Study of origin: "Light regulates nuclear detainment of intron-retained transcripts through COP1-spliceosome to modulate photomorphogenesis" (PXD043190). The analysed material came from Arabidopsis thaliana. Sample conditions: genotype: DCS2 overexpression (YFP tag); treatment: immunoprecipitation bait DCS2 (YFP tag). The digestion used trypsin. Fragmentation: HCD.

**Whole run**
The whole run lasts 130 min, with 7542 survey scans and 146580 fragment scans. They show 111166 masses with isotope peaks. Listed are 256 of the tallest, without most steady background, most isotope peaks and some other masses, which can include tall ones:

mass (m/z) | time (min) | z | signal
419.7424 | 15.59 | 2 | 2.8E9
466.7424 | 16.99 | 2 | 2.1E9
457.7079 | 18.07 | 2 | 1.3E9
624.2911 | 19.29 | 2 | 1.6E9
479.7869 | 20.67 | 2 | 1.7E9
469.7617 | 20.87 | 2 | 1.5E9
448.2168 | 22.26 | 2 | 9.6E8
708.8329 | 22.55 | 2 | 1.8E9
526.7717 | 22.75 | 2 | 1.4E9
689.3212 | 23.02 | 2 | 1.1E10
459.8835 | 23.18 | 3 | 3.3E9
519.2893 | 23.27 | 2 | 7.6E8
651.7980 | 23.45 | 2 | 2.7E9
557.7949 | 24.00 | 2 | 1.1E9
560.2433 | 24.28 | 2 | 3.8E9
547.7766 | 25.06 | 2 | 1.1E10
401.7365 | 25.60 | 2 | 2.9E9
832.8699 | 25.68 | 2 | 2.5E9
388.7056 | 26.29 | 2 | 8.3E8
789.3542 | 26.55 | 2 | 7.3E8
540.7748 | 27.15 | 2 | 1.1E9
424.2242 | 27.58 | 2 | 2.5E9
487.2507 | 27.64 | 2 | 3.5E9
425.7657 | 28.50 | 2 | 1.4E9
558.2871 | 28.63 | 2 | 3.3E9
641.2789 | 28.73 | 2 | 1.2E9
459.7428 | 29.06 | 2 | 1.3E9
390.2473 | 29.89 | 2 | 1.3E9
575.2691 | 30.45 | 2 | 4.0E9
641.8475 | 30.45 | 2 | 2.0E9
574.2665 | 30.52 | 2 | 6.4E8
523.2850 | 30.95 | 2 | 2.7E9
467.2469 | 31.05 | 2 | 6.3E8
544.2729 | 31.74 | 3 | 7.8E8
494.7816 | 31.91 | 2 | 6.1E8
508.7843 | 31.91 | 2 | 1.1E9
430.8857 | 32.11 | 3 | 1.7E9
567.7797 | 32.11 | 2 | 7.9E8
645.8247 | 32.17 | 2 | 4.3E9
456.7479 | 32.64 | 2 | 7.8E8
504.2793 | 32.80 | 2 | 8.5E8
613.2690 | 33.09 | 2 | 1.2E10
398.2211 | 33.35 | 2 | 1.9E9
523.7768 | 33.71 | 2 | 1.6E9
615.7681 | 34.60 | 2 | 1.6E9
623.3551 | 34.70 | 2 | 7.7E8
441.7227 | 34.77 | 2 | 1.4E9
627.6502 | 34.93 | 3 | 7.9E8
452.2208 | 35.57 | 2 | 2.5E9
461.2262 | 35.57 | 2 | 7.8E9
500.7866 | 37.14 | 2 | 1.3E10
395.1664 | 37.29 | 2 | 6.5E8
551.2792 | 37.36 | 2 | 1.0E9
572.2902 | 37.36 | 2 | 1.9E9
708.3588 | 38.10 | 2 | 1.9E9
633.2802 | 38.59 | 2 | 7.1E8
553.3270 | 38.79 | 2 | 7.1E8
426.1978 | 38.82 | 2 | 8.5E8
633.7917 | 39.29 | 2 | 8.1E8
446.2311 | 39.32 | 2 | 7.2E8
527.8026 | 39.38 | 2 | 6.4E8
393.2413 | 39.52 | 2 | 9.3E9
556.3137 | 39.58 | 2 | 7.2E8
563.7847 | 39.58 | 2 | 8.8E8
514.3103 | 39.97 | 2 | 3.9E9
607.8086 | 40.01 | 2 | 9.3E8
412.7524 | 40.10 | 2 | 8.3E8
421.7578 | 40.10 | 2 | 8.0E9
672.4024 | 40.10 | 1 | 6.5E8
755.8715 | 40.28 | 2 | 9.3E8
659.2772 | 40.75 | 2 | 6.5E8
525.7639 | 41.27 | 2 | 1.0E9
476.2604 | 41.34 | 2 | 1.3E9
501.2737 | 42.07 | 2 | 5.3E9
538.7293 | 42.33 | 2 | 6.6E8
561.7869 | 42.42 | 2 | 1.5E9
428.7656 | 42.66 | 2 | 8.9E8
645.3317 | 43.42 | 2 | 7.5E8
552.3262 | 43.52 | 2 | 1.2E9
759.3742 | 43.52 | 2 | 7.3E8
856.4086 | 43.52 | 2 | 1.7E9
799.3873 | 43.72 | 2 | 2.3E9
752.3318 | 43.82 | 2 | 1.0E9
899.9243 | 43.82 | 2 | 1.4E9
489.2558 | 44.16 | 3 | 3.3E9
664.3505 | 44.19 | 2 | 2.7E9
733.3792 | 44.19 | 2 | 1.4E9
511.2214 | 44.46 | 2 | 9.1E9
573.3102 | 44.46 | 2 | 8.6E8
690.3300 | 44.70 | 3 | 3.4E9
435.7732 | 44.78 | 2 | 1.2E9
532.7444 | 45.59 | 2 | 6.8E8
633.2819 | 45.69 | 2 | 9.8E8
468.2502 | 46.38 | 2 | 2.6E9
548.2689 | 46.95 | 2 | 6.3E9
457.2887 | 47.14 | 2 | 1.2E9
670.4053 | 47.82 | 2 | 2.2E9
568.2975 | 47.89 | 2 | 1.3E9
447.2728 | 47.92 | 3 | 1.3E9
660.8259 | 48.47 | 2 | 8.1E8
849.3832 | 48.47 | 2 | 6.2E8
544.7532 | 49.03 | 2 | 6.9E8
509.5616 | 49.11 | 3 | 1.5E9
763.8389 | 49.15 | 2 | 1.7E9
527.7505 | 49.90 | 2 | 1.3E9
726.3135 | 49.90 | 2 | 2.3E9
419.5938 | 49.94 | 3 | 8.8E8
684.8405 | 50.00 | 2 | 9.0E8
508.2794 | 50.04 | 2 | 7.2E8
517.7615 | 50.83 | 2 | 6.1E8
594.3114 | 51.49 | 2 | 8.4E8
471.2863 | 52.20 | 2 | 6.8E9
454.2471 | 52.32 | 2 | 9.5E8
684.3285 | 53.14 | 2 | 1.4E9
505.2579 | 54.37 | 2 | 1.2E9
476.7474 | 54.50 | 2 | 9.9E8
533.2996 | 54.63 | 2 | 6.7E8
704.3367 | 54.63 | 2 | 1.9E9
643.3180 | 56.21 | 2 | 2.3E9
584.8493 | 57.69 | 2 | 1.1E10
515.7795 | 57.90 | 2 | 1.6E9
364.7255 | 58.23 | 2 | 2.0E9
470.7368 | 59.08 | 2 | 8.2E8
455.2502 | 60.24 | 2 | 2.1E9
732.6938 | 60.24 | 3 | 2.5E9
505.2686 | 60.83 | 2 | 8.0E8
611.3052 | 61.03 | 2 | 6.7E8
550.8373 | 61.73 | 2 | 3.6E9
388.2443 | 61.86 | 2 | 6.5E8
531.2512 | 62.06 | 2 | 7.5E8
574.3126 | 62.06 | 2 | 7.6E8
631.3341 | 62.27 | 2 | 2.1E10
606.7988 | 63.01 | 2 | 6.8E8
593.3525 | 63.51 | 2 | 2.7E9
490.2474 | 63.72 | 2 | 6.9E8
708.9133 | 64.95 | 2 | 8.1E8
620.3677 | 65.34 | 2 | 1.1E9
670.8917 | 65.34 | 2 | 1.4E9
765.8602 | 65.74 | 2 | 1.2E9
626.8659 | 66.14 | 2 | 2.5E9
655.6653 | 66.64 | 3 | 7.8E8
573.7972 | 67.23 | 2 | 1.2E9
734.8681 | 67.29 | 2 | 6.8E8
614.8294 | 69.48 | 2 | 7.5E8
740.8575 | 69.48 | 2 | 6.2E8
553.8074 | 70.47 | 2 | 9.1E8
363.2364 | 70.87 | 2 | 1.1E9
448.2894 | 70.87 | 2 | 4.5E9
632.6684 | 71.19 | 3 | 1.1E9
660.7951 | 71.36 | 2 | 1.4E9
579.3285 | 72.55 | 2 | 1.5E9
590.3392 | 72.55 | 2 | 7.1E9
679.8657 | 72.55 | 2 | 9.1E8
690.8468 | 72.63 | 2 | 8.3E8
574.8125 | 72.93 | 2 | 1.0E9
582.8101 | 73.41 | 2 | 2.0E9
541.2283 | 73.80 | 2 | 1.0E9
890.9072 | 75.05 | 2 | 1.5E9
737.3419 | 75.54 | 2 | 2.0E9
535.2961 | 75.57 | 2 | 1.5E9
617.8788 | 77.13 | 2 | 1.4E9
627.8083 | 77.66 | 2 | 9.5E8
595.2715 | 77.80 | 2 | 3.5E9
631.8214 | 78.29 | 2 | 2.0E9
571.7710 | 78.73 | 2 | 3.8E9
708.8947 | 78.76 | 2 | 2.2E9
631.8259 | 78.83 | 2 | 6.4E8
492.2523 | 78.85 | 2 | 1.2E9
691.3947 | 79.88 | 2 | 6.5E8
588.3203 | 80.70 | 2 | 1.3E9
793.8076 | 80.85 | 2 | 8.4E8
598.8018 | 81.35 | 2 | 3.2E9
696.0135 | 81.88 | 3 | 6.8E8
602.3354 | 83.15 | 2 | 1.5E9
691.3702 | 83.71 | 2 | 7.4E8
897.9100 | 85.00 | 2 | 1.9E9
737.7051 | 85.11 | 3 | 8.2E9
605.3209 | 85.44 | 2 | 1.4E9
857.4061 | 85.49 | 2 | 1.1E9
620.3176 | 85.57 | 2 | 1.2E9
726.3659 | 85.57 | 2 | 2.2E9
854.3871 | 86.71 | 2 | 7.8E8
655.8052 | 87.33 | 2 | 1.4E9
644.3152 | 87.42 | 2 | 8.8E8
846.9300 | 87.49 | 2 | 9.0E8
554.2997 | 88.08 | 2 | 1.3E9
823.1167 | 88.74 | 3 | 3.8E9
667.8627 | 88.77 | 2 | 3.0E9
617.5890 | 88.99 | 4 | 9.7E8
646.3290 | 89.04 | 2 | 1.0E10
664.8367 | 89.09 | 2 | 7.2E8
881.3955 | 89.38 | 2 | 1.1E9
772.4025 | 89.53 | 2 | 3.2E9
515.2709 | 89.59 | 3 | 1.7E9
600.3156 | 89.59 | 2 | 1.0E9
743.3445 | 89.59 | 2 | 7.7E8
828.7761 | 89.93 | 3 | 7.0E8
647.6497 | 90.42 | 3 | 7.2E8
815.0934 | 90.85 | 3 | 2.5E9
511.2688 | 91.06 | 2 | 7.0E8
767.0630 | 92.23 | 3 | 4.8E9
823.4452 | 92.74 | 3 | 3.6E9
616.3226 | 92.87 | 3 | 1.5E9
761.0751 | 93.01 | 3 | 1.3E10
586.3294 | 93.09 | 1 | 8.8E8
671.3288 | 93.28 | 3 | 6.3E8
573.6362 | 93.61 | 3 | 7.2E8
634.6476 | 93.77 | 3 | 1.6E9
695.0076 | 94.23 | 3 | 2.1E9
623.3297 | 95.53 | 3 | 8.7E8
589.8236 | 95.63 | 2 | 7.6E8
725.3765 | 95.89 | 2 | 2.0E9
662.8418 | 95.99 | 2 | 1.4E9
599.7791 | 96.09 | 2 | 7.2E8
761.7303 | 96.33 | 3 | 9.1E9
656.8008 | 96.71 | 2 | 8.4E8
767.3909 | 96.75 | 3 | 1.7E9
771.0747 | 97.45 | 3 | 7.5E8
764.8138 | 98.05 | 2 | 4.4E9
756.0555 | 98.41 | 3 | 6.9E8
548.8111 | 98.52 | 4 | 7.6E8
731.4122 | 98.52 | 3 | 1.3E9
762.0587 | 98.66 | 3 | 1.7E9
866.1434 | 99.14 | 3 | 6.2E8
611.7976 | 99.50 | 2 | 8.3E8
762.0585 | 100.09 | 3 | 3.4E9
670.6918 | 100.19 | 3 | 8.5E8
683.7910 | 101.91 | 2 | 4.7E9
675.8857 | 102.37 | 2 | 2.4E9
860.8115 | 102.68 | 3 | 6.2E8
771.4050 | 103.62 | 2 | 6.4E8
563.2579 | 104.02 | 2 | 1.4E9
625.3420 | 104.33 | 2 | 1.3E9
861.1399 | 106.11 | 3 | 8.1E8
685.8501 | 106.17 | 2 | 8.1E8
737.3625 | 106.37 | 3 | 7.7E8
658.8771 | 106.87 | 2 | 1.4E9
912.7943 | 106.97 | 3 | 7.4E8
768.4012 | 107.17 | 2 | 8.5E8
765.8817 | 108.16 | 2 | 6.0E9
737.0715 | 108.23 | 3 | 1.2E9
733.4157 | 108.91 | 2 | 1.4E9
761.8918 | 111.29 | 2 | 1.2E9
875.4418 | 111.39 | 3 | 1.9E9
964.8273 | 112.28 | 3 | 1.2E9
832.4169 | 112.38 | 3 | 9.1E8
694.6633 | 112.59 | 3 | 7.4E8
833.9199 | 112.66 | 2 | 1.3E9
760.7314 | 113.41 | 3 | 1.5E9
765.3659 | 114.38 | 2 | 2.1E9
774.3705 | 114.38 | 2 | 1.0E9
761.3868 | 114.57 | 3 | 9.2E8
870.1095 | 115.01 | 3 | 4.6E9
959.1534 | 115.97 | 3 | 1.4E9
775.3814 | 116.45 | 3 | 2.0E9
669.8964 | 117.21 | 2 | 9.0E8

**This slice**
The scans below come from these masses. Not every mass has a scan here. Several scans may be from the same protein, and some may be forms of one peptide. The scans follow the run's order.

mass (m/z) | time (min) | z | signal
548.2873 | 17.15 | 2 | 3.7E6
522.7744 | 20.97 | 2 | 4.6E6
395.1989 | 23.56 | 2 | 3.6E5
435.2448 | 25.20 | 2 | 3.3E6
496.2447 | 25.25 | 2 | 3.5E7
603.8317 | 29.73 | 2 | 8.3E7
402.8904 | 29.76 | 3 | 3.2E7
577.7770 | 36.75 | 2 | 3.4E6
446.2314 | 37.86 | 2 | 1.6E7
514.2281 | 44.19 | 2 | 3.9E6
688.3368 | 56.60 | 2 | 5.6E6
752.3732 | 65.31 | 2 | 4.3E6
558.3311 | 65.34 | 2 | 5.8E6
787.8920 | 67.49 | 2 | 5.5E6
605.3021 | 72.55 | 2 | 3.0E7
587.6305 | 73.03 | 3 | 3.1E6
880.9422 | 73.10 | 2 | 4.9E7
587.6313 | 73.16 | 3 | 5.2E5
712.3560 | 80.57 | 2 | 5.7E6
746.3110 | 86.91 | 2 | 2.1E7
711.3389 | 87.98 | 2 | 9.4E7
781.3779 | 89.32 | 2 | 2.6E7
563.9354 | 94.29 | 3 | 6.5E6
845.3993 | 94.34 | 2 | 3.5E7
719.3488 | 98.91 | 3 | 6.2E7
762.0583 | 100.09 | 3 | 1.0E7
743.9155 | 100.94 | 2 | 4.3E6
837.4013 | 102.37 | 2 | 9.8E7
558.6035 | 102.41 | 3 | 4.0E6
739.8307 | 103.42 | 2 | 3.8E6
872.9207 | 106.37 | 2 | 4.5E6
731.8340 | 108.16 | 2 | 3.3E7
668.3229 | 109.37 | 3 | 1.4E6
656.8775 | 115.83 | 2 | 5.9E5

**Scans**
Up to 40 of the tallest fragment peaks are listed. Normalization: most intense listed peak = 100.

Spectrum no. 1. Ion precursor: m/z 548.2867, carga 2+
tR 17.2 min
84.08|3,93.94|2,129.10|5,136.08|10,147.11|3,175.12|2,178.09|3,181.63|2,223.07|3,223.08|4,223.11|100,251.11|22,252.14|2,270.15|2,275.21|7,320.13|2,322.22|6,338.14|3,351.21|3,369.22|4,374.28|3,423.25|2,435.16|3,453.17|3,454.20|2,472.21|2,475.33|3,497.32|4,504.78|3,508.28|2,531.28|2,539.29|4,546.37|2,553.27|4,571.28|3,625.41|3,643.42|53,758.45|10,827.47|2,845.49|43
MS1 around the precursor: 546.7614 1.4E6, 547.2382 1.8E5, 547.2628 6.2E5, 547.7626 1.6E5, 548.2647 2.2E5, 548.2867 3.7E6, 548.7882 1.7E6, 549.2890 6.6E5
Match: SYSDPATVKK
Posterior probability: 99%
Ion assignments: immonium K-NH3 at 84.08; y1-H2O at 129.10; immonium Y at 136.08; y1 at 147.11; a2 at 223.11; b2 at 251.11; internal-PAT-H2O at 252.14; internal-PAT at 270.15; y2 at 275.21; b3-H2O at 320.13; y6++ at 322.22; b3 at 338.14; internal-PATV at 369.22; y3 at 374.28; y8++ at 423.25; b4-H2O at 435.16; b4 at 453.17; y4 at 475.33; internal-PATVK at 497.32; y9++ at 504.78; p-H2O++ at 539.29; y5 at 546.37; y6-H2O at 625.41; y6 at 643.42; y7 at 758.45; y8-H2O at 827.47; y8 at 845.49

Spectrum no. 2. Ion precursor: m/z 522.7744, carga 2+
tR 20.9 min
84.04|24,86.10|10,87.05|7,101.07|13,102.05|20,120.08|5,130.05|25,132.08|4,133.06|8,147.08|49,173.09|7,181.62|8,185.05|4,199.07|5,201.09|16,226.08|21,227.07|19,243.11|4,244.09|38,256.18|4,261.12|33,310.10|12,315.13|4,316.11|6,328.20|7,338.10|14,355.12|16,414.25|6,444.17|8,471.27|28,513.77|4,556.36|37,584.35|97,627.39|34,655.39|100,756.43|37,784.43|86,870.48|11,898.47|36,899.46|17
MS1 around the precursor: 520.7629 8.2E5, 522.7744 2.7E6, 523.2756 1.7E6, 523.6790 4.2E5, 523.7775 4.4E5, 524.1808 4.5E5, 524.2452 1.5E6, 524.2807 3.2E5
Match: RVSAGLAENQ
Posterior probability: 99%
Ion assignments: immonium E-H2O at 84.04; immonium L/I at 86.10; immonium N at 87.05; immonium Q at 101.07; immonium E at 102.05; y1-NH3 at 130.05; y1 at 147.08; internal-AE-CO at 173.09; internal-AE at 201.09; y2-H2O at 243.11; y2-NH3 at 244.09; b2 at 256.18; y2 at 261.12; internal-AEN at 315.13; b7++ at 328.20; b4 at 414.25; y4-NH3 at 444.17; b5 at 471.27; p-H2O++ at 513.77; a6 at 556.36; b6 at 584.35; a7 at 627.39; b7 at 655.39; a8 at 756.43; b8 at 784.43; a9 at 870.48; b9 at 898.47

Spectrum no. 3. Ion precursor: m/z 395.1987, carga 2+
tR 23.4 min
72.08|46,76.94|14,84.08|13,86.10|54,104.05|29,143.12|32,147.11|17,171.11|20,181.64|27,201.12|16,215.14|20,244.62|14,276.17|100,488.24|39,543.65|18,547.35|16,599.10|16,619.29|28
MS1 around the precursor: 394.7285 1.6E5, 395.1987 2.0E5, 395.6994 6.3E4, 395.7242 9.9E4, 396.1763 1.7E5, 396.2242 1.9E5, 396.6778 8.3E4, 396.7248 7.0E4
Match: VAMPDTR
Posterior probability: 50%
Ion assignments: immonium V at 72.08; immonium M at 104.05; a2 at 143.12; b2 at 171.11; y4++ at 244.62; y2 at 276.17; y4 at 488.24; y5 at 619.29

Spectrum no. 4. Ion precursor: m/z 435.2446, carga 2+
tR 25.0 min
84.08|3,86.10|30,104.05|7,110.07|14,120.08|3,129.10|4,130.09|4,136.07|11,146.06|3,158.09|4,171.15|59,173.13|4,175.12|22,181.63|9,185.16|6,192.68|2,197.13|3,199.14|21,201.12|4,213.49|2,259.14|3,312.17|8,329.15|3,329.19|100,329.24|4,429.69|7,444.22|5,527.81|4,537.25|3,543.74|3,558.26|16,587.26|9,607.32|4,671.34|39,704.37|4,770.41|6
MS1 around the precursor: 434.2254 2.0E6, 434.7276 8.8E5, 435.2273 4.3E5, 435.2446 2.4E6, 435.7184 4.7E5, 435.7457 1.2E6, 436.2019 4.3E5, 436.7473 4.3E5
Match: VVLNDPGR
Posterior probability: 99%
Ion assignments: immonium L/I at 86.10; y1-NH3 at 158.09; a2 at 171.15; y1 at 175.12; b2 at 199.14; y3-NH3 at 312.17; y3 at 329.19; y4 at 444.22; y5 at 558.26; y6 at 671.34; y7 at 770.41

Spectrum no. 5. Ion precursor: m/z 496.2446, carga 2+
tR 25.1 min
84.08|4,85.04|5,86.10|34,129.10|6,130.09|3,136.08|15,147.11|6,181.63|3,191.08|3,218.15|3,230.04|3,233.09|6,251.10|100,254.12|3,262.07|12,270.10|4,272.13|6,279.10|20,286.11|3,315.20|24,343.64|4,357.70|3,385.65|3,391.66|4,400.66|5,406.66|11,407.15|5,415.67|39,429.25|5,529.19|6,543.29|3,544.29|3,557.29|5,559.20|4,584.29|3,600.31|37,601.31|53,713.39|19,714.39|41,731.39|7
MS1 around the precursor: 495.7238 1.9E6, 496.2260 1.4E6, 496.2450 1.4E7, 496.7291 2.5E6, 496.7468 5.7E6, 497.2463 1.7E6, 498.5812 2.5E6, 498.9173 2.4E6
Match: DYIGNNPAK
Posterior probability: 99%
Ion assignments: immonium K-NH3 at 84.08; immonium L/I at 86.10; y1-H2O at 129.10; y1-NH3 at 130.09; immonium Y at 136.08; y1 at 147.11; y2 at 218.15; a2 at 251.10; b2 at 279.10; internal-GNN at 286.11; y3 at 315.20; y4 at 429.25; y5 at 543.29; y6 at 600.31; y7 at 713.39

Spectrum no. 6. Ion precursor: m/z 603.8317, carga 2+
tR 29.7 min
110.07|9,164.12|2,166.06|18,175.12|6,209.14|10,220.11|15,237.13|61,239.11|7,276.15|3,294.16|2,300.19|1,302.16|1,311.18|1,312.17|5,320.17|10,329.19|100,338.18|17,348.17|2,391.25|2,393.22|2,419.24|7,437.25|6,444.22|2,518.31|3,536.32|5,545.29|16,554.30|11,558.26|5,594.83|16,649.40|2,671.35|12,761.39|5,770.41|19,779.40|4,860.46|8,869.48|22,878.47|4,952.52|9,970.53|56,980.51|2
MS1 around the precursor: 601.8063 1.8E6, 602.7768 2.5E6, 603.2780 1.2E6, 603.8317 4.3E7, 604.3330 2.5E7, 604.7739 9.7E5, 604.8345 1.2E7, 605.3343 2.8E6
Compared with scan 4, the neutral mass is about 337.17 Da heavier. Recurring here: that scan's y1, y3, y4, y5, y6 and y7. Moved by the same mass: scan 4's b2 to 536.32 (b5 here).
Match: VHTVVLNDPGR
Posterior probability: 99%
Ion assignments: immonium H at 110.07; y1 at 175.12; a2 at 209.14; b2 at 237.13; internal-HT at 239.11; internal-TVV at 300.19; y3-H2O at 311.18; y3-NH3 at 312.17; b3-H2O at 320.17; y3 at 329.19; b3 at 338.18; b4-H2O at 419.24; b4 at 437.25; y4 at 444.22; b5-H2O at 518.31; b5 at 536.32; y10-H2O++ at 545.29; y10++ at 554.30; y5 at 558.26; p-H2O++ at 594.83; b6 at 649.40; y6 at 671.35; y7 at 770.41; b8-H2O at 860.46; y8 at 869.48; b8 at 878.47; y9-H2O at 952.52; y9 at 970.53

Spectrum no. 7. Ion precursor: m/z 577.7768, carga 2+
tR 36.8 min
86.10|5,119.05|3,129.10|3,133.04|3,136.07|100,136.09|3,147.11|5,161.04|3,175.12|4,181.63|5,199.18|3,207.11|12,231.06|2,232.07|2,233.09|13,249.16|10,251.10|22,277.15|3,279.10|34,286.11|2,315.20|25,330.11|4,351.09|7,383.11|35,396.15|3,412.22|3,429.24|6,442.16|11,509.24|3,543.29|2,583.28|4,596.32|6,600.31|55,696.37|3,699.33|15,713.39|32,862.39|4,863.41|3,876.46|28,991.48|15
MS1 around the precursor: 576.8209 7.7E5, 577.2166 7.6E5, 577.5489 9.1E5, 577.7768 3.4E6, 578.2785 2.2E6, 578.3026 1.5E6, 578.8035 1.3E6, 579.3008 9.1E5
Against scan 5, this peptide measures about 163.06 Da heavier. The peaks in common include that scan's y1, y3, y4, y5, y6 and y7. Moved by the same mass: scan 5's b2 to 442.16 (b3 here).
Match: YDYIGNNPAK
Posterior probability: 99%
Ion assignments: immonium L/I at 86.10; y1-H2O at 129.10; immonium Y at 136.07; y1 at 147.11; internal-YI-CO at 249.16; a2 at 251.10; internal-YI at 277.15; b2 at 279.10; internal-GNN at 286.11; y3 at 315.20; y4-NH3 at 412.22; y4 at 429.24; b3 at 442.16; y5 at 543.29; y6-NH3 at 583.28; y6 at 600.31; y7-NH3 at 696.37; y7 at 713.39; y8 at 876.46; y9 at 991.48

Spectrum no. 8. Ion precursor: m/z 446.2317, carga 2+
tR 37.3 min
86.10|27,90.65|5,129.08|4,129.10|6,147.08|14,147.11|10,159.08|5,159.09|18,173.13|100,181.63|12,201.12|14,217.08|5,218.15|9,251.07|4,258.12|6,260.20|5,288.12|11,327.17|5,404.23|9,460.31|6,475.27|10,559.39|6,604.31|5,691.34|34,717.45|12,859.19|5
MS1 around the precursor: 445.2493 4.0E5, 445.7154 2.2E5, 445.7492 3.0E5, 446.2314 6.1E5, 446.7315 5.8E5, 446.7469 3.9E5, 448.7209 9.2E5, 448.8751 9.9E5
Match: SLSEAWAK
Posterior probability: 99%
Ion assignments: immonium L/I at 86.10; y1-H2O at 129.10; y1 at 147.11; immonium W at 159.09; a2 at 173.13; b2 at 201.12; internal-SE at 217.08; y2 at 218.15; internal-AW at 258.12; internal-SEA at 288.12; y3 at 404.23; y4 at 475.27; y5 at 604.31; y6 at 691.34

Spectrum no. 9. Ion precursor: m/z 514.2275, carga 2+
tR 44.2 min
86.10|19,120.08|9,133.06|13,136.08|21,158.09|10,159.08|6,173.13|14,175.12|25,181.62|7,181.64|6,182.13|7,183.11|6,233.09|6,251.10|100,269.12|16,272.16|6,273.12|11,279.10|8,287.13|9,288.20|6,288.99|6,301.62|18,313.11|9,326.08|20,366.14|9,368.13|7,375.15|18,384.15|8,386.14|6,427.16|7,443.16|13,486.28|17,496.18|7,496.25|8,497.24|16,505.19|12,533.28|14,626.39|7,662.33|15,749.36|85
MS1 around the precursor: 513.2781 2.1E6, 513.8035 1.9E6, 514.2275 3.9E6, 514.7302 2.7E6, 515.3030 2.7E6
Match: DYSENMLR
Posterior probability: 99%
Ion assignments: immonium L/I at 86.10; immonium Y at 136.08; y1-NH3 at 158.09; y1 at 175.12; a2 at 251.10; b2 at 279.10; y2 at 288.20; y4 at 533.28; y5 at 662.33; y6 at 749.36

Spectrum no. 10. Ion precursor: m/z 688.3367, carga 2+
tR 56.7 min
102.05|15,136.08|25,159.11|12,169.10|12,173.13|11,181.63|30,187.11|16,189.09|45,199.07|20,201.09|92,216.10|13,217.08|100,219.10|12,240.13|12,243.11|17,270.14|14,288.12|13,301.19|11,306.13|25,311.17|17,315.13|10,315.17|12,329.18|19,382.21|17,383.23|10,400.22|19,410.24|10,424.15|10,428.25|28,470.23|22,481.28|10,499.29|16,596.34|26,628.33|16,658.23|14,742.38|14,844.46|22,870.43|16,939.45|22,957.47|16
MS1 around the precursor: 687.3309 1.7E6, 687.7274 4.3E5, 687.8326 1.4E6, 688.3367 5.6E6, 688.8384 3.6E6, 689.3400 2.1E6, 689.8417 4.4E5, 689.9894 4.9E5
Match: VSAGLAENQSLSEA
Posterior probability: 99%
Ion assignments: immonium E at 102.05; a2 at 159.11; b2-H2O at 169.10; b2 at 187.11; internal-SE-CO at 189.09; internal-SE-H2O at 199.07; y2-H2O at 201.09; internal-QS at 216.10; internal-SE at 217.08; y2 at 219.10; b3-H2O at 240.13; internal-NQ at 243.11; y3-H2O at 288.12; y3 at 306.13; internal-QSL-H2O at 311.17; internal-AEN at 315.13; b4 at 315.17; internal-QSL at 329.18; b5-H2O at 410.24; b5 at 428.25; b6-H2O at 481.28; b6 at 499.29; b7 at 628.33; b8 at 742.38; b9 at 870.43; b10-H2O at 939.45; b10 at 957.47

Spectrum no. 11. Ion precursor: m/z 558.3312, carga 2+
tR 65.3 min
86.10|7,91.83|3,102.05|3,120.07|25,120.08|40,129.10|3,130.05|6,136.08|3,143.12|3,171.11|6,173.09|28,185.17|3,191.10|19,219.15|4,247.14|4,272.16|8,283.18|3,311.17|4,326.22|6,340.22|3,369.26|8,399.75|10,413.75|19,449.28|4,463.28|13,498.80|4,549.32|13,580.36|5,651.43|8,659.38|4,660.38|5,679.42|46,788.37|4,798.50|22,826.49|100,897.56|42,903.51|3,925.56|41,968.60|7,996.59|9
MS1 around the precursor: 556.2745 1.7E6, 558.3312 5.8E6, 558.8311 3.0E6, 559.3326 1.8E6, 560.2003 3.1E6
Match: VLRPGGVFVAT
Posterior probability: 99%
Ion assignments: immonium L/I at 86.10; y1-H2O at 102.05; y1 at 120.07; immonium F at 120.08; internal-VA-CO at 143.12; internal-VA at 171.11; y2-H2O at 173.09; a2 at 185.17; y2 at 191.10; internal-VF-CO at 219.15; internal-VF at 247.14; y3-H2O at 272.16; internal-PGGV at 311.17; b7++ at 340.22; b3 at 369.26; b8++ at 413.75; b4-NH3 at 449.28; b9++ at 463.28; b10++ at 498.80; b6 at 580.36; a7 at 651.43; b7 at 679.42; a8 at 798.50; b8 at 826.49; a9 at 897.56; y9 at 903.51; b9 at 925.56; a10 at 968.60; b10 at 996.59

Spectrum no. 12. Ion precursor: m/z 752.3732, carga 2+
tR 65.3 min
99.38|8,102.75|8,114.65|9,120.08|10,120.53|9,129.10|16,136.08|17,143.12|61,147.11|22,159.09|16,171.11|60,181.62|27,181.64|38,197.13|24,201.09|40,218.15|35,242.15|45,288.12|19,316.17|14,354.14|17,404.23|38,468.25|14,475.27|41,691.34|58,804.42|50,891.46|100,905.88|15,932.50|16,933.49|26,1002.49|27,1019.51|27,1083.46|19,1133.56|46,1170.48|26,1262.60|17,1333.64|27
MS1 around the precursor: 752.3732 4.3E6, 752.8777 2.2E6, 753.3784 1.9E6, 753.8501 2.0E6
Relative to scan 8, the neutral mass is about 612.28 Da heavier. The peaks in common include that scan's y1, y2, y3, y4 and y6.
Match: GLAENQSLSEAWAK
Posterior probability: 99%
Ion assignments: y1-H2O at 129.10; a2 at 143.12; y1 at 147.11; immonium W at 159.09; b2 at 171.11; internal-AE at 201.09; y2 at 218.15; b3 at 242.15; internal-SEA at 288.12; y3 at 404.23; y4 at 475.27; y6 at 691.34; y7 at 804.42; y8 at 891.46; y9-NH3 at 1002.49; y9 at 1019.51; y10 at 1133.56; y11 at 1262.60; y12 at 1333.64

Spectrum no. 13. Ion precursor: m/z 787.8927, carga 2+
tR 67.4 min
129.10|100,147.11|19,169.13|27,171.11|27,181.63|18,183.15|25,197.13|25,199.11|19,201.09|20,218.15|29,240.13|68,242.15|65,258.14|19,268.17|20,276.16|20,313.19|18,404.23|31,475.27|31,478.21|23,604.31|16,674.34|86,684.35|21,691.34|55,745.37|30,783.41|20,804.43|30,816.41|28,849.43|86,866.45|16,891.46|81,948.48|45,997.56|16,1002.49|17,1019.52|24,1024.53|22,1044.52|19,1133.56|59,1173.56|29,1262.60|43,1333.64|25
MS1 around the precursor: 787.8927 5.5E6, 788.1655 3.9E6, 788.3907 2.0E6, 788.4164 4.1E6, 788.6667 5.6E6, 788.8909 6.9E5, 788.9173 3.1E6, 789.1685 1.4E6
Against scan 12, this peptide measures about 71.04 Da heavier. Shared peaks include that scan's y4, y6, y7, y8, y9, y10, y11 and y12. Shifted by that mass: that scan's b2 to 242.15 (b3 here), b3 to 313.19 (b4 here).
Match: AGLAENQSLSEAWAK
Posterior probability: 99%
Ion assignments: y1-H2O at 129.10; y1 at 147.11; internal-GL at 171.11; internal-AE at 201.09; y2 at 218.15; b3 at 242.15; b4 at 313.19; y3 at 404.23; y4 at 475.27; y5 at 604.31; y6 at 691.34; y7 at 804.43; y8 at 891.46; y9-NH3 at 1002.49; y9 at 1019.52; y10 at 1133.56; y11 at 1262.60; y12 at 1333.64

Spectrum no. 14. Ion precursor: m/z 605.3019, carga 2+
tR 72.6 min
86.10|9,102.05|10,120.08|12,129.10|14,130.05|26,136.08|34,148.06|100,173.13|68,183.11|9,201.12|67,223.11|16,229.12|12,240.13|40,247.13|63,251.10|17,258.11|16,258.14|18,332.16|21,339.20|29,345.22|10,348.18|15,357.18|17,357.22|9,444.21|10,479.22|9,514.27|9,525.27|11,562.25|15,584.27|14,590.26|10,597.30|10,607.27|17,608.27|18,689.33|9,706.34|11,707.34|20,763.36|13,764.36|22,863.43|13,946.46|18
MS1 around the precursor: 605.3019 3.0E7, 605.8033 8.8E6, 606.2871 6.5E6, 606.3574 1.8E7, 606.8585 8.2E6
Match: YSVEQVGVTVE
Posterior probability: 99%
Ion assignments: immonium E at 102.05; y1-H2O at 130.05; immonium Y at 136.08; y1 at 148.06; internal-VT-CO at 173.13; internal-VT-H2O at 183.11; internal-VT at 201.12; a2 at 223.11; y2-H2O at 229.12; internal-GVT-H2O at 240.13; y2 at 247.13; b2 at 251.10; internal-EQ at 258.11; internal-GVT at 258.14; b3-H2O at 332.16; y3 at 348.18; internal-VEQ at 357.18; internal-VGVT at 357.22; internal-SVEQ at 444.21; b4 at 479.22; b5 at 607.27; b6 at 706.34; b7 at 763.36

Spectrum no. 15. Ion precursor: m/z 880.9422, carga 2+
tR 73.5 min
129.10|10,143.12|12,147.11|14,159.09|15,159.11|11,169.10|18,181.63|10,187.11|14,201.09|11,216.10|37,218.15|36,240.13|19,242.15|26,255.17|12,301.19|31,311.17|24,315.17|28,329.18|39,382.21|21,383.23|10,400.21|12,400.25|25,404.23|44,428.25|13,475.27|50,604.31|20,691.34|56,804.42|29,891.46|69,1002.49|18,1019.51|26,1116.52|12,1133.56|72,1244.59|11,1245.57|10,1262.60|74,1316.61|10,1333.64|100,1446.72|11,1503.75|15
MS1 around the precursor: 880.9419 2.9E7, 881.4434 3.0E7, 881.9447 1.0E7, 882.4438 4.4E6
Relative to scan 13, the neutral mass is about 186.10 Da heavier. The peaks in common include that scan's y5, y6, y7, y8, y9, y10, y11 and y12. Moved by the same mass: that scan's b3 to 428.25 (b5 here).
Match: VSAGLAENQSLSEAWAK
Posterior probability: 99%
Ion assignments: y1-H2O at 129.10; y1 at 147.11; immonium W at 159.09; a2 at 159.11; b2-H2O at 169.10; b2 at 187.11; internal-AE at 201.09; internal-QS at 216.10; y2 at 218.15; b3-H2O at 240.13; internal-AGL at 242.15; internal-QSL-H2O at 311.17; b4 at 315.17; internal-QSL at 329.18; a5 at 400.25; y3 at 404.23; b5 at 428.25; y4 at 475.27; y5 at 604.31; y6 at 691.34; y7 at 804.42; y8 at 891.46; y9-NH3 at 1002.49; y9 at 1019.51; y10-NH3 at 1116.52; y10 at 1133.56; y11-H2O at 1244.59; y11-NH3 at 1245.57; y11 at 1262.60; y12-NH3 at 1316.61; y12 at 1333.64; y13 at 1446.72; y14 at 1503.75

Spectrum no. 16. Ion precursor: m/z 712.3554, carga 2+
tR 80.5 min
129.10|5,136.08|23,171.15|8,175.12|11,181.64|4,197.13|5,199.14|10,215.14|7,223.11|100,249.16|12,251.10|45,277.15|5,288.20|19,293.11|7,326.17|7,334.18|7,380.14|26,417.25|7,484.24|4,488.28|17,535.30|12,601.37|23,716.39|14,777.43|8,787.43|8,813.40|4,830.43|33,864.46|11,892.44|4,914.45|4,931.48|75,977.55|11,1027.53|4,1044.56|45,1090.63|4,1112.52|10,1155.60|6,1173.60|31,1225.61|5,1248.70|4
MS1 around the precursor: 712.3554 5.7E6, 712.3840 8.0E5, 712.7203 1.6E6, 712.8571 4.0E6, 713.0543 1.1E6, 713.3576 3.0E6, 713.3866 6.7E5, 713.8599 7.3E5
Match: SYELTNDLAEIR
Posterior probability: 99%
Ion assignments: immonium Y at 136.08; y1 at 175.12; internal-LT-H2O at 197.13; internal-LT at 215.14; a2 at 223.11; b2 at 251.10; y2 at 288.20; internal-YE at 293.11; b3 at 380.14; y3 at 417.25; y4 at 488.28; y5 at 601.37; y6 at 716.39; y7-NH3 at 813.40; y7 at 830.43; y8-NH3 at 914.45; y8 at 931.48; y9-NH3 at 1027.53; y9 at 1044.56; y10-H2O at 1155.60; y10 at 1173.60

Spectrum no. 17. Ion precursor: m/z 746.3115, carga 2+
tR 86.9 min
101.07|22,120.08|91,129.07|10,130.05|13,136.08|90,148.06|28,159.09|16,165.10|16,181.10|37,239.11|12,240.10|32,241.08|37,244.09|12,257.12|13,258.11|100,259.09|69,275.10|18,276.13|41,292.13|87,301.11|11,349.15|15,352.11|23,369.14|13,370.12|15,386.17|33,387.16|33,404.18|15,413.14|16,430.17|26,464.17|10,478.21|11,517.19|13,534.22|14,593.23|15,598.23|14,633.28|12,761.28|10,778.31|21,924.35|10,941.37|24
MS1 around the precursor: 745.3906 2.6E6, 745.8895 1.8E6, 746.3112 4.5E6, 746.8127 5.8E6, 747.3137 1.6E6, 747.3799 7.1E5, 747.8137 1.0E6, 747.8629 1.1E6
Match: YQWDQGYFQQE
Posterior probability: 99%
Ion assignments: immonium Q at 101.07; immonium F at 120.08; y1-H2O at 130.05; immonium Y at 136.08; y1 at 148.06; immonium W at 159.09; internal-DQ at 244.09; internal-QQ at 257.12; y2-H2O at 258.11; y2-NH3 at 259.09; b2-NH3 at 275.10; b2 at 292.13; internal-DQG at 301.11; internal-QGY at 349.15; y3-H2O at 386.17; y3-NH3 at 387.16; internal-QWD at 430.17; internal-DQGY at 464.17; b3 at 478.21; y4-NH3 at 534.22; b4 at 593.23; b6-NH3 at 761.28; b6 at 778.31; b7-NH3 at 924.35; b7 at 941.37

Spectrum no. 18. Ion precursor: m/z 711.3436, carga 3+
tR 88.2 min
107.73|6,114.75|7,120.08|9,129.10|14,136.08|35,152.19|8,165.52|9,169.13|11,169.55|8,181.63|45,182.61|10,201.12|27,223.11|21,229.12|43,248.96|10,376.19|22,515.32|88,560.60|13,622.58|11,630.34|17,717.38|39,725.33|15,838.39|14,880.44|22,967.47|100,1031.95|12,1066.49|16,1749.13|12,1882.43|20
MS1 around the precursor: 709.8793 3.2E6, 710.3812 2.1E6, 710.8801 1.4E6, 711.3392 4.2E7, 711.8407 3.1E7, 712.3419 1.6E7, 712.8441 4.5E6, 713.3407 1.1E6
Match: VEFYGGELNGVSYSDPATVK
Posterior probability: 90%
Ion assignments: immonium F at 120.08; y1-H2O at 129.10; immonium Y at 136.08; a2 at 201.12; b2 at 229.12; b3 at 376.19; y5 at 515.32; y6 at 630.34; y7 at 717.38; y8 at 880.44; y9 at 967.47; b10 at 1066.49

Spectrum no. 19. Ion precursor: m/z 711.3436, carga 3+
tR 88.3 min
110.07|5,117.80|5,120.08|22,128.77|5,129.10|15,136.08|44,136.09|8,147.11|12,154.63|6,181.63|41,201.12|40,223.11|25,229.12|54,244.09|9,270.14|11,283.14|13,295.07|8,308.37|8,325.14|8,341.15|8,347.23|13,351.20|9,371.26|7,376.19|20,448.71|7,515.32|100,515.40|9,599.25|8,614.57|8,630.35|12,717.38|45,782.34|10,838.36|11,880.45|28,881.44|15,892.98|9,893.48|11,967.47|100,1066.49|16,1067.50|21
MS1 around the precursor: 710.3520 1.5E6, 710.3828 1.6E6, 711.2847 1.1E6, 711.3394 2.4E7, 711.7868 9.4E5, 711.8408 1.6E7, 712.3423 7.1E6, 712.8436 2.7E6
The same precursor as scan 18 and at about the same time. Shared peaks include that scan's b2, b3, b10, y5, y6, y7, y8 and y9.
Match: VEFYGGELNGVSYSDPATVK
Posterior probability: 99%
Ion assignments: immonium F at 120.08; y1-H2O at 129.10; immonium Y at 136.08; y1 at 147.11; a2 at 201.12; b2 at 229.12; internal-GGE at 244.09; internal-PAT at 270.14; y3 at 347.23; b3 at 376.19; y5 at 515.32; y6 at 630.35; y7 at 717.38; b7 at 782.34; y8 at 880.45; y9 at 967.47; b10 at 1066.49

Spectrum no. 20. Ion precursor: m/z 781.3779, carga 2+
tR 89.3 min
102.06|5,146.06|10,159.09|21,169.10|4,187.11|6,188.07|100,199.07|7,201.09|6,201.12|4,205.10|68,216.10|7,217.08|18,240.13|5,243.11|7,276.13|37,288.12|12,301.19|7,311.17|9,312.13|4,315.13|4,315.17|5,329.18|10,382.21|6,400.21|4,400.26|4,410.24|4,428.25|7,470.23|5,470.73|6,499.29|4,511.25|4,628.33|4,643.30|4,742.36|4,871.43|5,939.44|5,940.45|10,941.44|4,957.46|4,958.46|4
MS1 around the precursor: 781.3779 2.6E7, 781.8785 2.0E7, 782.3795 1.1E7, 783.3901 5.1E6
Against scan 10, this peptide measures about 186.08 Da heavier. Shared peaks include that scan's b2, b4, b5, b6, b7, b8 and b10.
Match: VSAGLAENQSLSEAW
Posterior probability: 99%
Ion assignments: immonium E at 102.06; immonium W at 159.09; b2-H2O at 169.10; b2 at 187.11; internal-SE-H2O at 199.07; internal-AE at 201.09; internal-SL at 201.12; y1 at 205.10; internal-QS at 216.10; internal-SE at 217.08; b3-H2O at 240.13; internal-NQ at 243.11; y2 at 276.13; internal-SEA at 288.12; internal-QSL-H2O at 311.17; internal-AEN at 315.13; b4 at 315.17; internal-QSL at 329.18; a5 at 400.26; b5-H2O at 410.24; b5 at 428.25; b6 at 499.29; b7 at 628.33; b8 at 742.36; b10-H2O at 939.44; b10-NH3 at 940.45; b10 at 957.46; b10 13C at 958.46

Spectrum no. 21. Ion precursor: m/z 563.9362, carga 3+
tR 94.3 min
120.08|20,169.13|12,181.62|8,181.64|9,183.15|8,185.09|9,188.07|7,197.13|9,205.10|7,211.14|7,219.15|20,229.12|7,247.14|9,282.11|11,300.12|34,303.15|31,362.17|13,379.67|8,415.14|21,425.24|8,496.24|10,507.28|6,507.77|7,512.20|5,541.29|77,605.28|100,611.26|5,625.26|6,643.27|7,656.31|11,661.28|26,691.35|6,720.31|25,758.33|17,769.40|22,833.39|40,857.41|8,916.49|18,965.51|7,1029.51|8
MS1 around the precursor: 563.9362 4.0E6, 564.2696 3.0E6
Match: VFDPSDPVLDPM(ox)WR
Posterior probability: 98%
Ion assignments: immonium F at 120.08; internal-PV-CO at 169.13; internal-PS at 185.09; internal-PV at 197.13; a2 at 219.15; internal-LD at 229.12; b2 at 247.14; internal-DPS-H2O at 282.11; internal-DPS at 300.12; y4++ at 303.15; b3 at 362.17; internal-DPSD at 415.14; internal-DPVL at 425.24; internal-PSDPV at 496.24; y4-CH4SO at 541.29; y4 at 605.28; b6-H2O at 643.27; y5-CH4SO at 656.31; b6 at 661.28; y5 at 720.31; b7 at 758.33; y6-CH4SO at 769.40; y6 at 833.39; y8-CH4SO at 965.51; y8 at 1029.51

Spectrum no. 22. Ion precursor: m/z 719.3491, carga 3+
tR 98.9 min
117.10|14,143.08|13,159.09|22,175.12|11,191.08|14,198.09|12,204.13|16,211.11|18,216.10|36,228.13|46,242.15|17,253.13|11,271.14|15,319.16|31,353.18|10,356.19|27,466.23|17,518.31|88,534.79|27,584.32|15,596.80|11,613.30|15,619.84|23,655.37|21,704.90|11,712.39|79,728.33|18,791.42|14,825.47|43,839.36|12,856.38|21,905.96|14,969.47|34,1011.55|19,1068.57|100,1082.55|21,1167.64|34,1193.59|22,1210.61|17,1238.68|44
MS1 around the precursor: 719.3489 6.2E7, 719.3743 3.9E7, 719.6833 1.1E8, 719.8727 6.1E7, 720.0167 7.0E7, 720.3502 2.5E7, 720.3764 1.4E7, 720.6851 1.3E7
Match: AGSMDNGDGIAVGWLGHPVFR
Posterior probability: 99%
Ion assignments: immonium W at 159.09; y1 at 175.12; b3-H2O at 198.09; b3 at 216.10; internal-AVG at 228.13; internal-GIA at 242.15; y4 at 518.31; y9++ at 534.79; y10++ at 584.32; y11++ at 619.84; y5 at 655.37; y13++ at 704.90; y6 at 712.39; y7 at 825.47; y8 at 1011.55; y9 at 1068.57; y10 at 1167.64; y11 at 1238.68

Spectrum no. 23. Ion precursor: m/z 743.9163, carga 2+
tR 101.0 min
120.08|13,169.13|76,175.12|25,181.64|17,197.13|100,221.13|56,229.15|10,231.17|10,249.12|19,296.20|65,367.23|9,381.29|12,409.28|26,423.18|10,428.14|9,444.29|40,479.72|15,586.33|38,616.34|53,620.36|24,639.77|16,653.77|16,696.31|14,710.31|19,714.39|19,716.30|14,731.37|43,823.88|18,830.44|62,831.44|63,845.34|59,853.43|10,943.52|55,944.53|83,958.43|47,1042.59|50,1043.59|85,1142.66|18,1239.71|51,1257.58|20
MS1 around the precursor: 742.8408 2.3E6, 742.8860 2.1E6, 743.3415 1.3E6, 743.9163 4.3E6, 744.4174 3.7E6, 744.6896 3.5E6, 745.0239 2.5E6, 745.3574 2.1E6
Match: TFPVVLVDGDGIVR
Posterior probability: 99%
Ion assignments: immonium F at 120.08; y1 at 175.12; a2 at 221.13; b2 at 249.12; internal-PVV at 296.20; internal-PVVL at 409.28; y4 at 444.29; y6 at 616.34; y7 at 731.37; y8 at 830.44; y8 13C at 831.44; y9 at 943.52; y10 at 1042.59

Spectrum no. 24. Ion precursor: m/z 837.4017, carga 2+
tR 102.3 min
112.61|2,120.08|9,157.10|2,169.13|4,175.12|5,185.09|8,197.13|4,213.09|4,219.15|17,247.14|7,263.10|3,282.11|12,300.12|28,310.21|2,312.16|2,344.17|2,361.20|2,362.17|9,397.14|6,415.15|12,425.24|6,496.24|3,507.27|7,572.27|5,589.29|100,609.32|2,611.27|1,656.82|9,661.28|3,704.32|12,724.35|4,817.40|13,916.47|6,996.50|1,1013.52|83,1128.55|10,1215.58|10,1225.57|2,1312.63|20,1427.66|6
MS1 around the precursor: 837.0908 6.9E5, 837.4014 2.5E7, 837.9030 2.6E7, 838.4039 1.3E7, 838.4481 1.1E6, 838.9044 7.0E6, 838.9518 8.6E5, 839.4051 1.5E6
Against scan 21, this peptide measures about 16.00 Da lighter. Recurring here: that scan's b2, b3 and b6. Moved by the same mass: scan 21's y4 to 589.29, y5 to 704.32, y6 to 817.40, y8 to 1013.52.
Match: VFDPSDPVLDPMWR
Posterior probability: 99%
Ion assignments: immonium F at 120.08; internal-PS-CO at 157.10; internal-PV-CO at 169.13; y1 at 175.12; internal-PS at 185.09; internal-PV at 197.13; internal-DP at 213.09; a2 at 219.15; b2 at 247.14; internal-FD at 263.10; internal-DPS-H2O at 282.11; internal-DPS at 300.12; internal-PVL at 310.21; internal-DPV at 312.16; y2-NH3 at 344.17; y2 at 361.20; b3 at 362.17; internal-DPSD at 415.15; internal-DPVL at 425.24; internal-PSDPV at 496.24; y8++ at 507.27; y4-NH3 at 572.27; y4 at 589.29; internal-PSDPVL at 609.32; y11++ at 656.82; b6 at 661.28; y5 at 704.32; y6 at 817.40; y7 at 916.47; y8-NH3 at 996.50; y8 at 1013.52; y9 at 1128.55; y10 at 1215.58; y11 at 1312.63; y12 at 1427.66

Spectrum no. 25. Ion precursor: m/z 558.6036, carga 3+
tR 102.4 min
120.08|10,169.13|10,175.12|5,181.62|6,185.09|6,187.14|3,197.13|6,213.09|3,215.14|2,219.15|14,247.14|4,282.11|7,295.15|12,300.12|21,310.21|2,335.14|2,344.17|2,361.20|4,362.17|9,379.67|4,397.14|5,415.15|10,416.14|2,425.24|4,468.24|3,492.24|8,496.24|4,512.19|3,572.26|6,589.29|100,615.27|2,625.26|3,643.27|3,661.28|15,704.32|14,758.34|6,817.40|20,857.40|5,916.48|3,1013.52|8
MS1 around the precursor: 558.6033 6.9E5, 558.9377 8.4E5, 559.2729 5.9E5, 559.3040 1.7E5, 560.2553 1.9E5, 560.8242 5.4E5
Same neutral mass as scan 24, in a different charge state and at about the same time. The peaks in common include scan 24's b6, y1, y2, y4, y5, y6, y7 and y8.
Match: VFDPSDPVLDPMWR
Posterior probability: 99%
Ion assignments: immonium F at 120.08; internal-PV-CO at 169.13; y1 at 175.12; internal-PS at 185.09; internal-PV at 197.13; internal-DP at 213.09; a2 at 219.15; b2 at 247.14; internal-DPS-H2O at 282.11; y4++ at 295.15; internal-DPS at 300.12; y2-NH3 at 344.17; y2 at 361.20; b3 at 362.17; internal-DPSD at 415.15; internal-DPVL at 425.24; y3 at 492.24; internal-PSDPV at 496.24; y4-NH3 at 572.26; y4 at 589.29; b6-H2O at 643.27; b6 at 661.28; y5 at 704.32; b7 at 758.34; y6 at 817.40; b8 at 857.40; y7 at 916.48; y8 at 1013.52

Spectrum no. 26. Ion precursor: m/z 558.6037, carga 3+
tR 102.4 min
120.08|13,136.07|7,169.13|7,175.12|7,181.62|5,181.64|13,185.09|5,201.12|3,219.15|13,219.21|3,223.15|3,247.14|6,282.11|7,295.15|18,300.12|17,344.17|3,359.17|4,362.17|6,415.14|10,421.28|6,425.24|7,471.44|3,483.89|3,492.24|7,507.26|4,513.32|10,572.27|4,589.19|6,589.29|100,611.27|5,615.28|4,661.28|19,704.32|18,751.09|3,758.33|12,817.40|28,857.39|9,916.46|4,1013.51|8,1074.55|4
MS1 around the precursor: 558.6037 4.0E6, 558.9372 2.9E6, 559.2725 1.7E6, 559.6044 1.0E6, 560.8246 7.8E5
Same precursor as scan 25 and at about the same time. The peaks in common include scan 25's y1, y3, y4, y4++, y5, y6, y7 and y8.
Match: VFDPSDPVLDPMWR
Posterior probability: 99%
Ion assignments: immonium F at 120.08; y1 at 175.12; internal-PS at 185.09; a2 at 219.15; b2 at 247.14; internal-DPS-H2O at 282.11; y4++ at 295.15; internal-DPS at 300.12; y2-NH3 at 344.17; b3 at 362.17; internal-DPSD at 415.14; internal-DPVL at 425.24; y3 at 492.24; y8++ at 507.26; y4-NH3 at 572.27; y4 at 589.29; b6 at 661.28; y5 at 704.32; b7 at 758.33; y6 at 817.40; b8 at 857.39; y7 at 916.46; y8 at 1013.51

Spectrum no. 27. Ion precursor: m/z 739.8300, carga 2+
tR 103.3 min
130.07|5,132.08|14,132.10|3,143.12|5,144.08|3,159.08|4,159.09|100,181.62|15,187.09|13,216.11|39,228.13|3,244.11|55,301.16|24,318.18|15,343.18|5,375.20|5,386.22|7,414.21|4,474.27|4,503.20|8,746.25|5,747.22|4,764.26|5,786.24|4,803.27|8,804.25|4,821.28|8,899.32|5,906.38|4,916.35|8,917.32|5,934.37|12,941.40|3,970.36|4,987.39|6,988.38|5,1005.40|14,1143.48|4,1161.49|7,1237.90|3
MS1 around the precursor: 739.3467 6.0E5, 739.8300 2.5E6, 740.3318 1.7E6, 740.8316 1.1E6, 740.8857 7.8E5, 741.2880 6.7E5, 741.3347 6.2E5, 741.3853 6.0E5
Match: AGSM(ox)DNGDGIAVGWL
Posterior probability: 99%
Ion assignments: y1 at 132.10; immonium W at 159.09; internal-GW-CO at 216.11; internal-GW at 244.11; y2 at 318.18; internal-VGW at 343.18; y3 at 375.20; y4 at 474.27; b8-H2O at 746.25; b8-NH3 at 747.22; b8 at 764.26; b9-H2O at 803.27; b9-NH3 at 804.25; b9 at 821.28; b10-H2O at 916.35; b10 at 934.37; b11-CH4SO at 941.40; b11-H2O at 987.39; b11-NH3 at 988.38; b11 at 1005.40; b13-H2O at 1143.48; b13 at 1161.49

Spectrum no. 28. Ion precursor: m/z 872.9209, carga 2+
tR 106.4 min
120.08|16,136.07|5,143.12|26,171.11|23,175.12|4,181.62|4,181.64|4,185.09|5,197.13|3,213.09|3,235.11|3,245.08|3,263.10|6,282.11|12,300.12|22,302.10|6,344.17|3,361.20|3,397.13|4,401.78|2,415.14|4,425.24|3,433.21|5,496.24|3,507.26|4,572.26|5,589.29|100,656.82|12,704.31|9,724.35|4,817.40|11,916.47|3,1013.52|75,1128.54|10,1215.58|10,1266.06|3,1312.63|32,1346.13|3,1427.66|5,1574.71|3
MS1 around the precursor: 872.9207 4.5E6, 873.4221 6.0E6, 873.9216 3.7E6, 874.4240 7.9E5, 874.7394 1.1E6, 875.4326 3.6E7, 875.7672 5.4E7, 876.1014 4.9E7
Against scan 26, this peptide measures about 71.04 Da heavier. The peaks in common include scan 26's y1, y4, y5, y6, y7, y8 and y8++. Shifted by that mass: that scan's b3 to 433.21 (b4 here).
Match: AVFDPSDPVLDPMWR
Posterior probability: 99%
Ion assignments: immonium F at 120.08; a2 at 143.12; b2 at 171.11; y1 at 175.12; internal-PS at 185.09; internal-PV at 197.13; internal-DP at 213.09; internal-FD-CO at 235.11; internal-FD at 263.10; internal-DPS-H2O at 282.11; internal-DPS at 300.12; y2-NH3 at 344.17; y2 at 361.20; internal-DPSD at 415.14; internal-DPVL at 425.24; b4 at 433.21; internal-PSDPV at 496.24; y8++ at 507.26; y4-NH3 at 572.26; y4 at 589.29; y11++ at 656.82; y5 at 704.31; y6 at 817.40; y7 at 916.47; y8 at 1013.52; y9 at 1128.54; y10 at 1215.58; y11 at 1312.63; y12 at 1427.66; y13 at 1574.71

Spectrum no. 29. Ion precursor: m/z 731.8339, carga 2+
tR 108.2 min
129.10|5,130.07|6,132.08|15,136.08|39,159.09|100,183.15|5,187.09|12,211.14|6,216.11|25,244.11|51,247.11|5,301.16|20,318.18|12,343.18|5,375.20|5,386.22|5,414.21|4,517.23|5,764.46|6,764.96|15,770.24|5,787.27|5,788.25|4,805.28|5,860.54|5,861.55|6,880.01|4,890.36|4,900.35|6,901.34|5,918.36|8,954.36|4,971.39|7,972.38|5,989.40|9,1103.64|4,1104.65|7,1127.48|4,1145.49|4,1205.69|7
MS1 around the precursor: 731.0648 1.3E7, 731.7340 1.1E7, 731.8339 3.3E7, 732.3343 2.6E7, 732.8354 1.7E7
Relative to scan 27, the neutral mass is about 15.99 Da lighter. The peaks in common include scan 27's y2 and y3. Shifted by that mass: that scan's b9 to 805.28, b10 to 918.36, b11 to 989.40, b13 to 1145.49.
Match: AGSMDNGDGIAVGWL
Posterior probability: 90%
Ion assignments: immonium W at 159.09; y2 at 318.18; internal-VGW at 343.18; y3 at 375.20; internal-AVGW at 414.21; b9-H2O at 787.27; b9-NH3 at 788.25; b9 at 805.28; a10 at 890.36; b10-H2O at 900.35; b10-NH3 at 901.34; b10 at 918.36; b11-H2O at 971.39; b11-NH3 at 972.38; b11 at 989.40; b13-H2O at 1127.48; b13 at 1145.49

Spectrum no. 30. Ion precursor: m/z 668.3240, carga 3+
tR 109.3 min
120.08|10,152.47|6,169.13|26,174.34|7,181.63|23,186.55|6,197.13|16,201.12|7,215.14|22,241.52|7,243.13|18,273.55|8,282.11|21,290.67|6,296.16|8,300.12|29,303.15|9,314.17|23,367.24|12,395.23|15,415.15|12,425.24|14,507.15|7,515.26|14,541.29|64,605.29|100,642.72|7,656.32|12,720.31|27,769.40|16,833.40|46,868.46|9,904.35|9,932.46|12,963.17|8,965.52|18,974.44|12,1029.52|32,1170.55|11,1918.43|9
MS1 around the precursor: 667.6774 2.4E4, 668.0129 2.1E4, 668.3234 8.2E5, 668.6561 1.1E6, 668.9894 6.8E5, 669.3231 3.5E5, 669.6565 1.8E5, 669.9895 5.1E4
Compared with scan 21, this peptide measures about 313.16 Da heavier. Shared peaks include scan 21's y4, y4++, y5, y6 and y8. Moved by the same mass: that scan's b6 to 974.44 (b9 here).
Match: ELAVFDPSDPVLDPM(ox)WR
Posterior probability: 90%
Ion assignments: immonium F at 120.08; internal-PV-CO at 169.13; internal-PV at 197.13; a2 at 215.14; b2 at 243.13; internal-DPS-H2O at 282.11; b3-H2O at 296.16; internal-DPS at 300.12; y4++ at 303.15; b3 at 314.17; b4-H2O at 395.23; internal-DPSD at 415.15; internal-DPVL at 425.24; y8++ at 515.26; y4-CH4SO at 541.29; y4 at 605.29; y5-CH4SO at 656.32; y5 at 720.31; y6 at 833.40; y7-CH4SO at 868.46; y7 at 932.46; y8-CH4SO at 965.52; b9 at 974.44; y8 at 1029.52; b11 at 1170.55

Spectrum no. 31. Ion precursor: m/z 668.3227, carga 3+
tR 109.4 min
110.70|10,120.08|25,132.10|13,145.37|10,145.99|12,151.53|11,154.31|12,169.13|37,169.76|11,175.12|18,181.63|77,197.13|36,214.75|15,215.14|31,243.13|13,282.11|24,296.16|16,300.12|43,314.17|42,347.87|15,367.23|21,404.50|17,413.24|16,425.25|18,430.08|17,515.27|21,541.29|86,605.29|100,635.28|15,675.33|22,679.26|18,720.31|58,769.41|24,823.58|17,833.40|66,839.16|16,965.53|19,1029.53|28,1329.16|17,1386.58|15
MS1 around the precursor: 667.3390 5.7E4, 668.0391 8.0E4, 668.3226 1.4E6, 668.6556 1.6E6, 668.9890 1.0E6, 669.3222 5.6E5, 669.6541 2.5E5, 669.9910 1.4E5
The same precursor as scan 30 and at about the same time. Shared peaks include scan 30's b2, b3, y4, y5, y6, y8 and y8++.
Match: ELAVFDPSDPVLDPM(ox)WR
Posterior probability: 98%
Ion assignments: immonium F at 120.08; internal-PV-CO at 169.13; y1 at 175.12; internal-PV at 197.13; a2 at 215.14; b2 at 243.13; internal-DPS-H2O at 282.11; b3-H2O at 296.16; internal-DPS at 300.12; b3 at 314.17; b4 at 413.24; y8++ at 515.27; y4-CH4SO at 541.29; y4 at 605.29; b6 at 675.33; y5 at 720.31; y6 at 833.40; y8-CH4SO at 965.53; y8 at 1029.53

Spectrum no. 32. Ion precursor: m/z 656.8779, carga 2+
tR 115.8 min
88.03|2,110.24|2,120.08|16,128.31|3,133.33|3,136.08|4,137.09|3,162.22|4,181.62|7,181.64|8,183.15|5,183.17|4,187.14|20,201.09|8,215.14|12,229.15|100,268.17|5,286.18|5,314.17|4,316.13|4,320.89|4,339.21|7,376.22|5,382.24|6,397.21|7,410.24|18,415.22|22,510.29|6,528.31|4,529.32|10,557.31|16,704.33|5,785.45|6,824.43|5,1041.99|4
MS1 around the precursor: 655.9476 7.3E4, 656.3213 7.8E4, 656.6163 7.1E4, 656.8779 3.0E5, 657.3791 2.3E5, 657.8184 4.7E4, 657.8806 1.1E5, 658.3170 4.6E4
Match: TIAEIPIGAAFPL
Posterior probability: 99%
Ion assignments: immonium F at 120.08; a2 at 187.14; internal-AE at 201.09; b2 at 215.14; y2 at 229.15; b3-H2O at 268.17; b3 at 286.18; internal-IAE at 314.17; internal-PIGA at 339.21; y3 at 376.22; b4-H2O at 397.21; internal-PIGAA at 410.24; b4 at 415.22; b5-H2O at 510.29; b5 at 528.31; internal-PIGAAF at 557.31; y8 at 785.45

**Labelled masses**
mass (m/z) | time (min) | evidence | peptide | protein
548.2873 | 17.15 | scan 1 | SYSDPATVKK | psbB
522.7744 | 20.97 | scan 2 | RVSAGLAENQ | psbB
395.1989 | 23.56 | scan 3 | VAMPDTR (uncertain) | hypothetical protein (A0A7G2EPN5), if the peptide is right
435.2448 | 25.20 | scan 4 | VVLNDPGR | psbB
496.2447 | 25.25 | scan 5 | DYIGNNPAK | psbB
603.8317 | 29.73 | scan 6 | VHTVVLNDPGR | psbB
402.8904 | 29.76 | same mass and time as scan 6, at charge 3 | VHTVVLNDPGR | psbB
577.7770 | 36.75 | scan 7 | YDYIGNNPAK | psbB
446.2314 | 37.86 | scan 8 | SLSEAWAK | psbB
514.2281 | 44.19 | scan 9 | DYSENMLR | At1g78140 (or a close relative)
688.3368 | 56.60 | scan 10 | VSAGLAENQSLSEA | psbB
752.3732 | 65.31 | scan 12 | GLAENQSLSEAWAK | psbB
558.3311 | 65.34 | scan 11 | VLRPGGVFVAT | At1g78140
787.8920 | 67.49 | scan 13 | AGLAENQSLSEAWAK | psbB
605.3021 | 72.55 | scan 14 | YSVEQVGVTVE | psbB
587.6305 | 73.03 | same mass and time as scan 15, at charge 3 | VSAGLAENQSLSEAWAK | psbB
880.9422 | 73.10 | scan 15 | VSAGLAENQSLSEAWAK | psbB
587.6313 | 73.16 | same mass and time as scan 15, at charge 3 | VSAGLAENQSLSEAWAK | psbB
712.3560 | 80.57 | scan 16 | SYELTNDLAEIR | RPN3B
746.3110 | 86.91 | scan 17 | YQWDQGYFQQE | psbB
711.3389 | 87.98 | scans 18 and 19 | VEFYGGELNGVSYSDPATVK | psbB
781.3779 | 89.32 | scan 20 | VSAGLAENQSLSEAW | psbB
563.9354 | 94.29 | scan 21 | VFDPSDPVLDPM(ox)WR | psbB
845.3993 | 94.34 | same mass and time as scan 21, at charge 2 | VFDPSDPVLDPM(ox)WR | psbB
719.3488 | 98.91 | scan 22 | AGSMDNGDGIAVGWLGHPVFR | psbB
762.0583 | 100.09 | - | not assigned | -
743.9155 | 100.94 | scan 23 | TFPVVLVDGDGIVR | psbB
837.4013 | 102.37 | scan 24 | VFDPSDPVLDPMWR | psbB
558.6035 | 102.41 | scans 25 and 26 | VFDPSDPVLDPMWR | psbB
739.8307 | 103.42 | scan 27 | AGSM(ox)DNGDGIAVGWL | psbB
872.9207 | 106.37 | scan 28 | AVFDPSDPVLDPMWR | psbB
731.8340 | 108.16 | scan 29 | AGSMDNGDGIAVGWL | psbB
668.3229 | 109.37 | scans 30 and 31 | ELAVFDPSDPVLDPM(ox)WR | psbB
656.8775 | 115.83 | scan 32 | TIAEIPIGAAFPL | ABCG7

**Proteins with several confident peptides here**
- Scans 1, 2, 4, 5, 6, 7, 8, 10, 12, 13, 14, 15, 17, 18, 19, 20, 21, 22, 23, 24, 25, 26, 27, 28, 29, 30 and 31: 21 peptides of Photosystem II CP47 reaction center protein (psbB, P56777). These scans cover residues 8-18, 41-57, 273-283, 287-304, 312-321, 327-347, 365-378 and 390-419 of its 508 residues.
- Scans 9 and 11: 2 peptides of Uncharacterized methyltransferase At1g78140, chloroplastic (At1g78140, Q8LBV4). These scans cover residues 213-220 and 280-290 of its 355 residues. 1 of the peptides could also come from a close relative.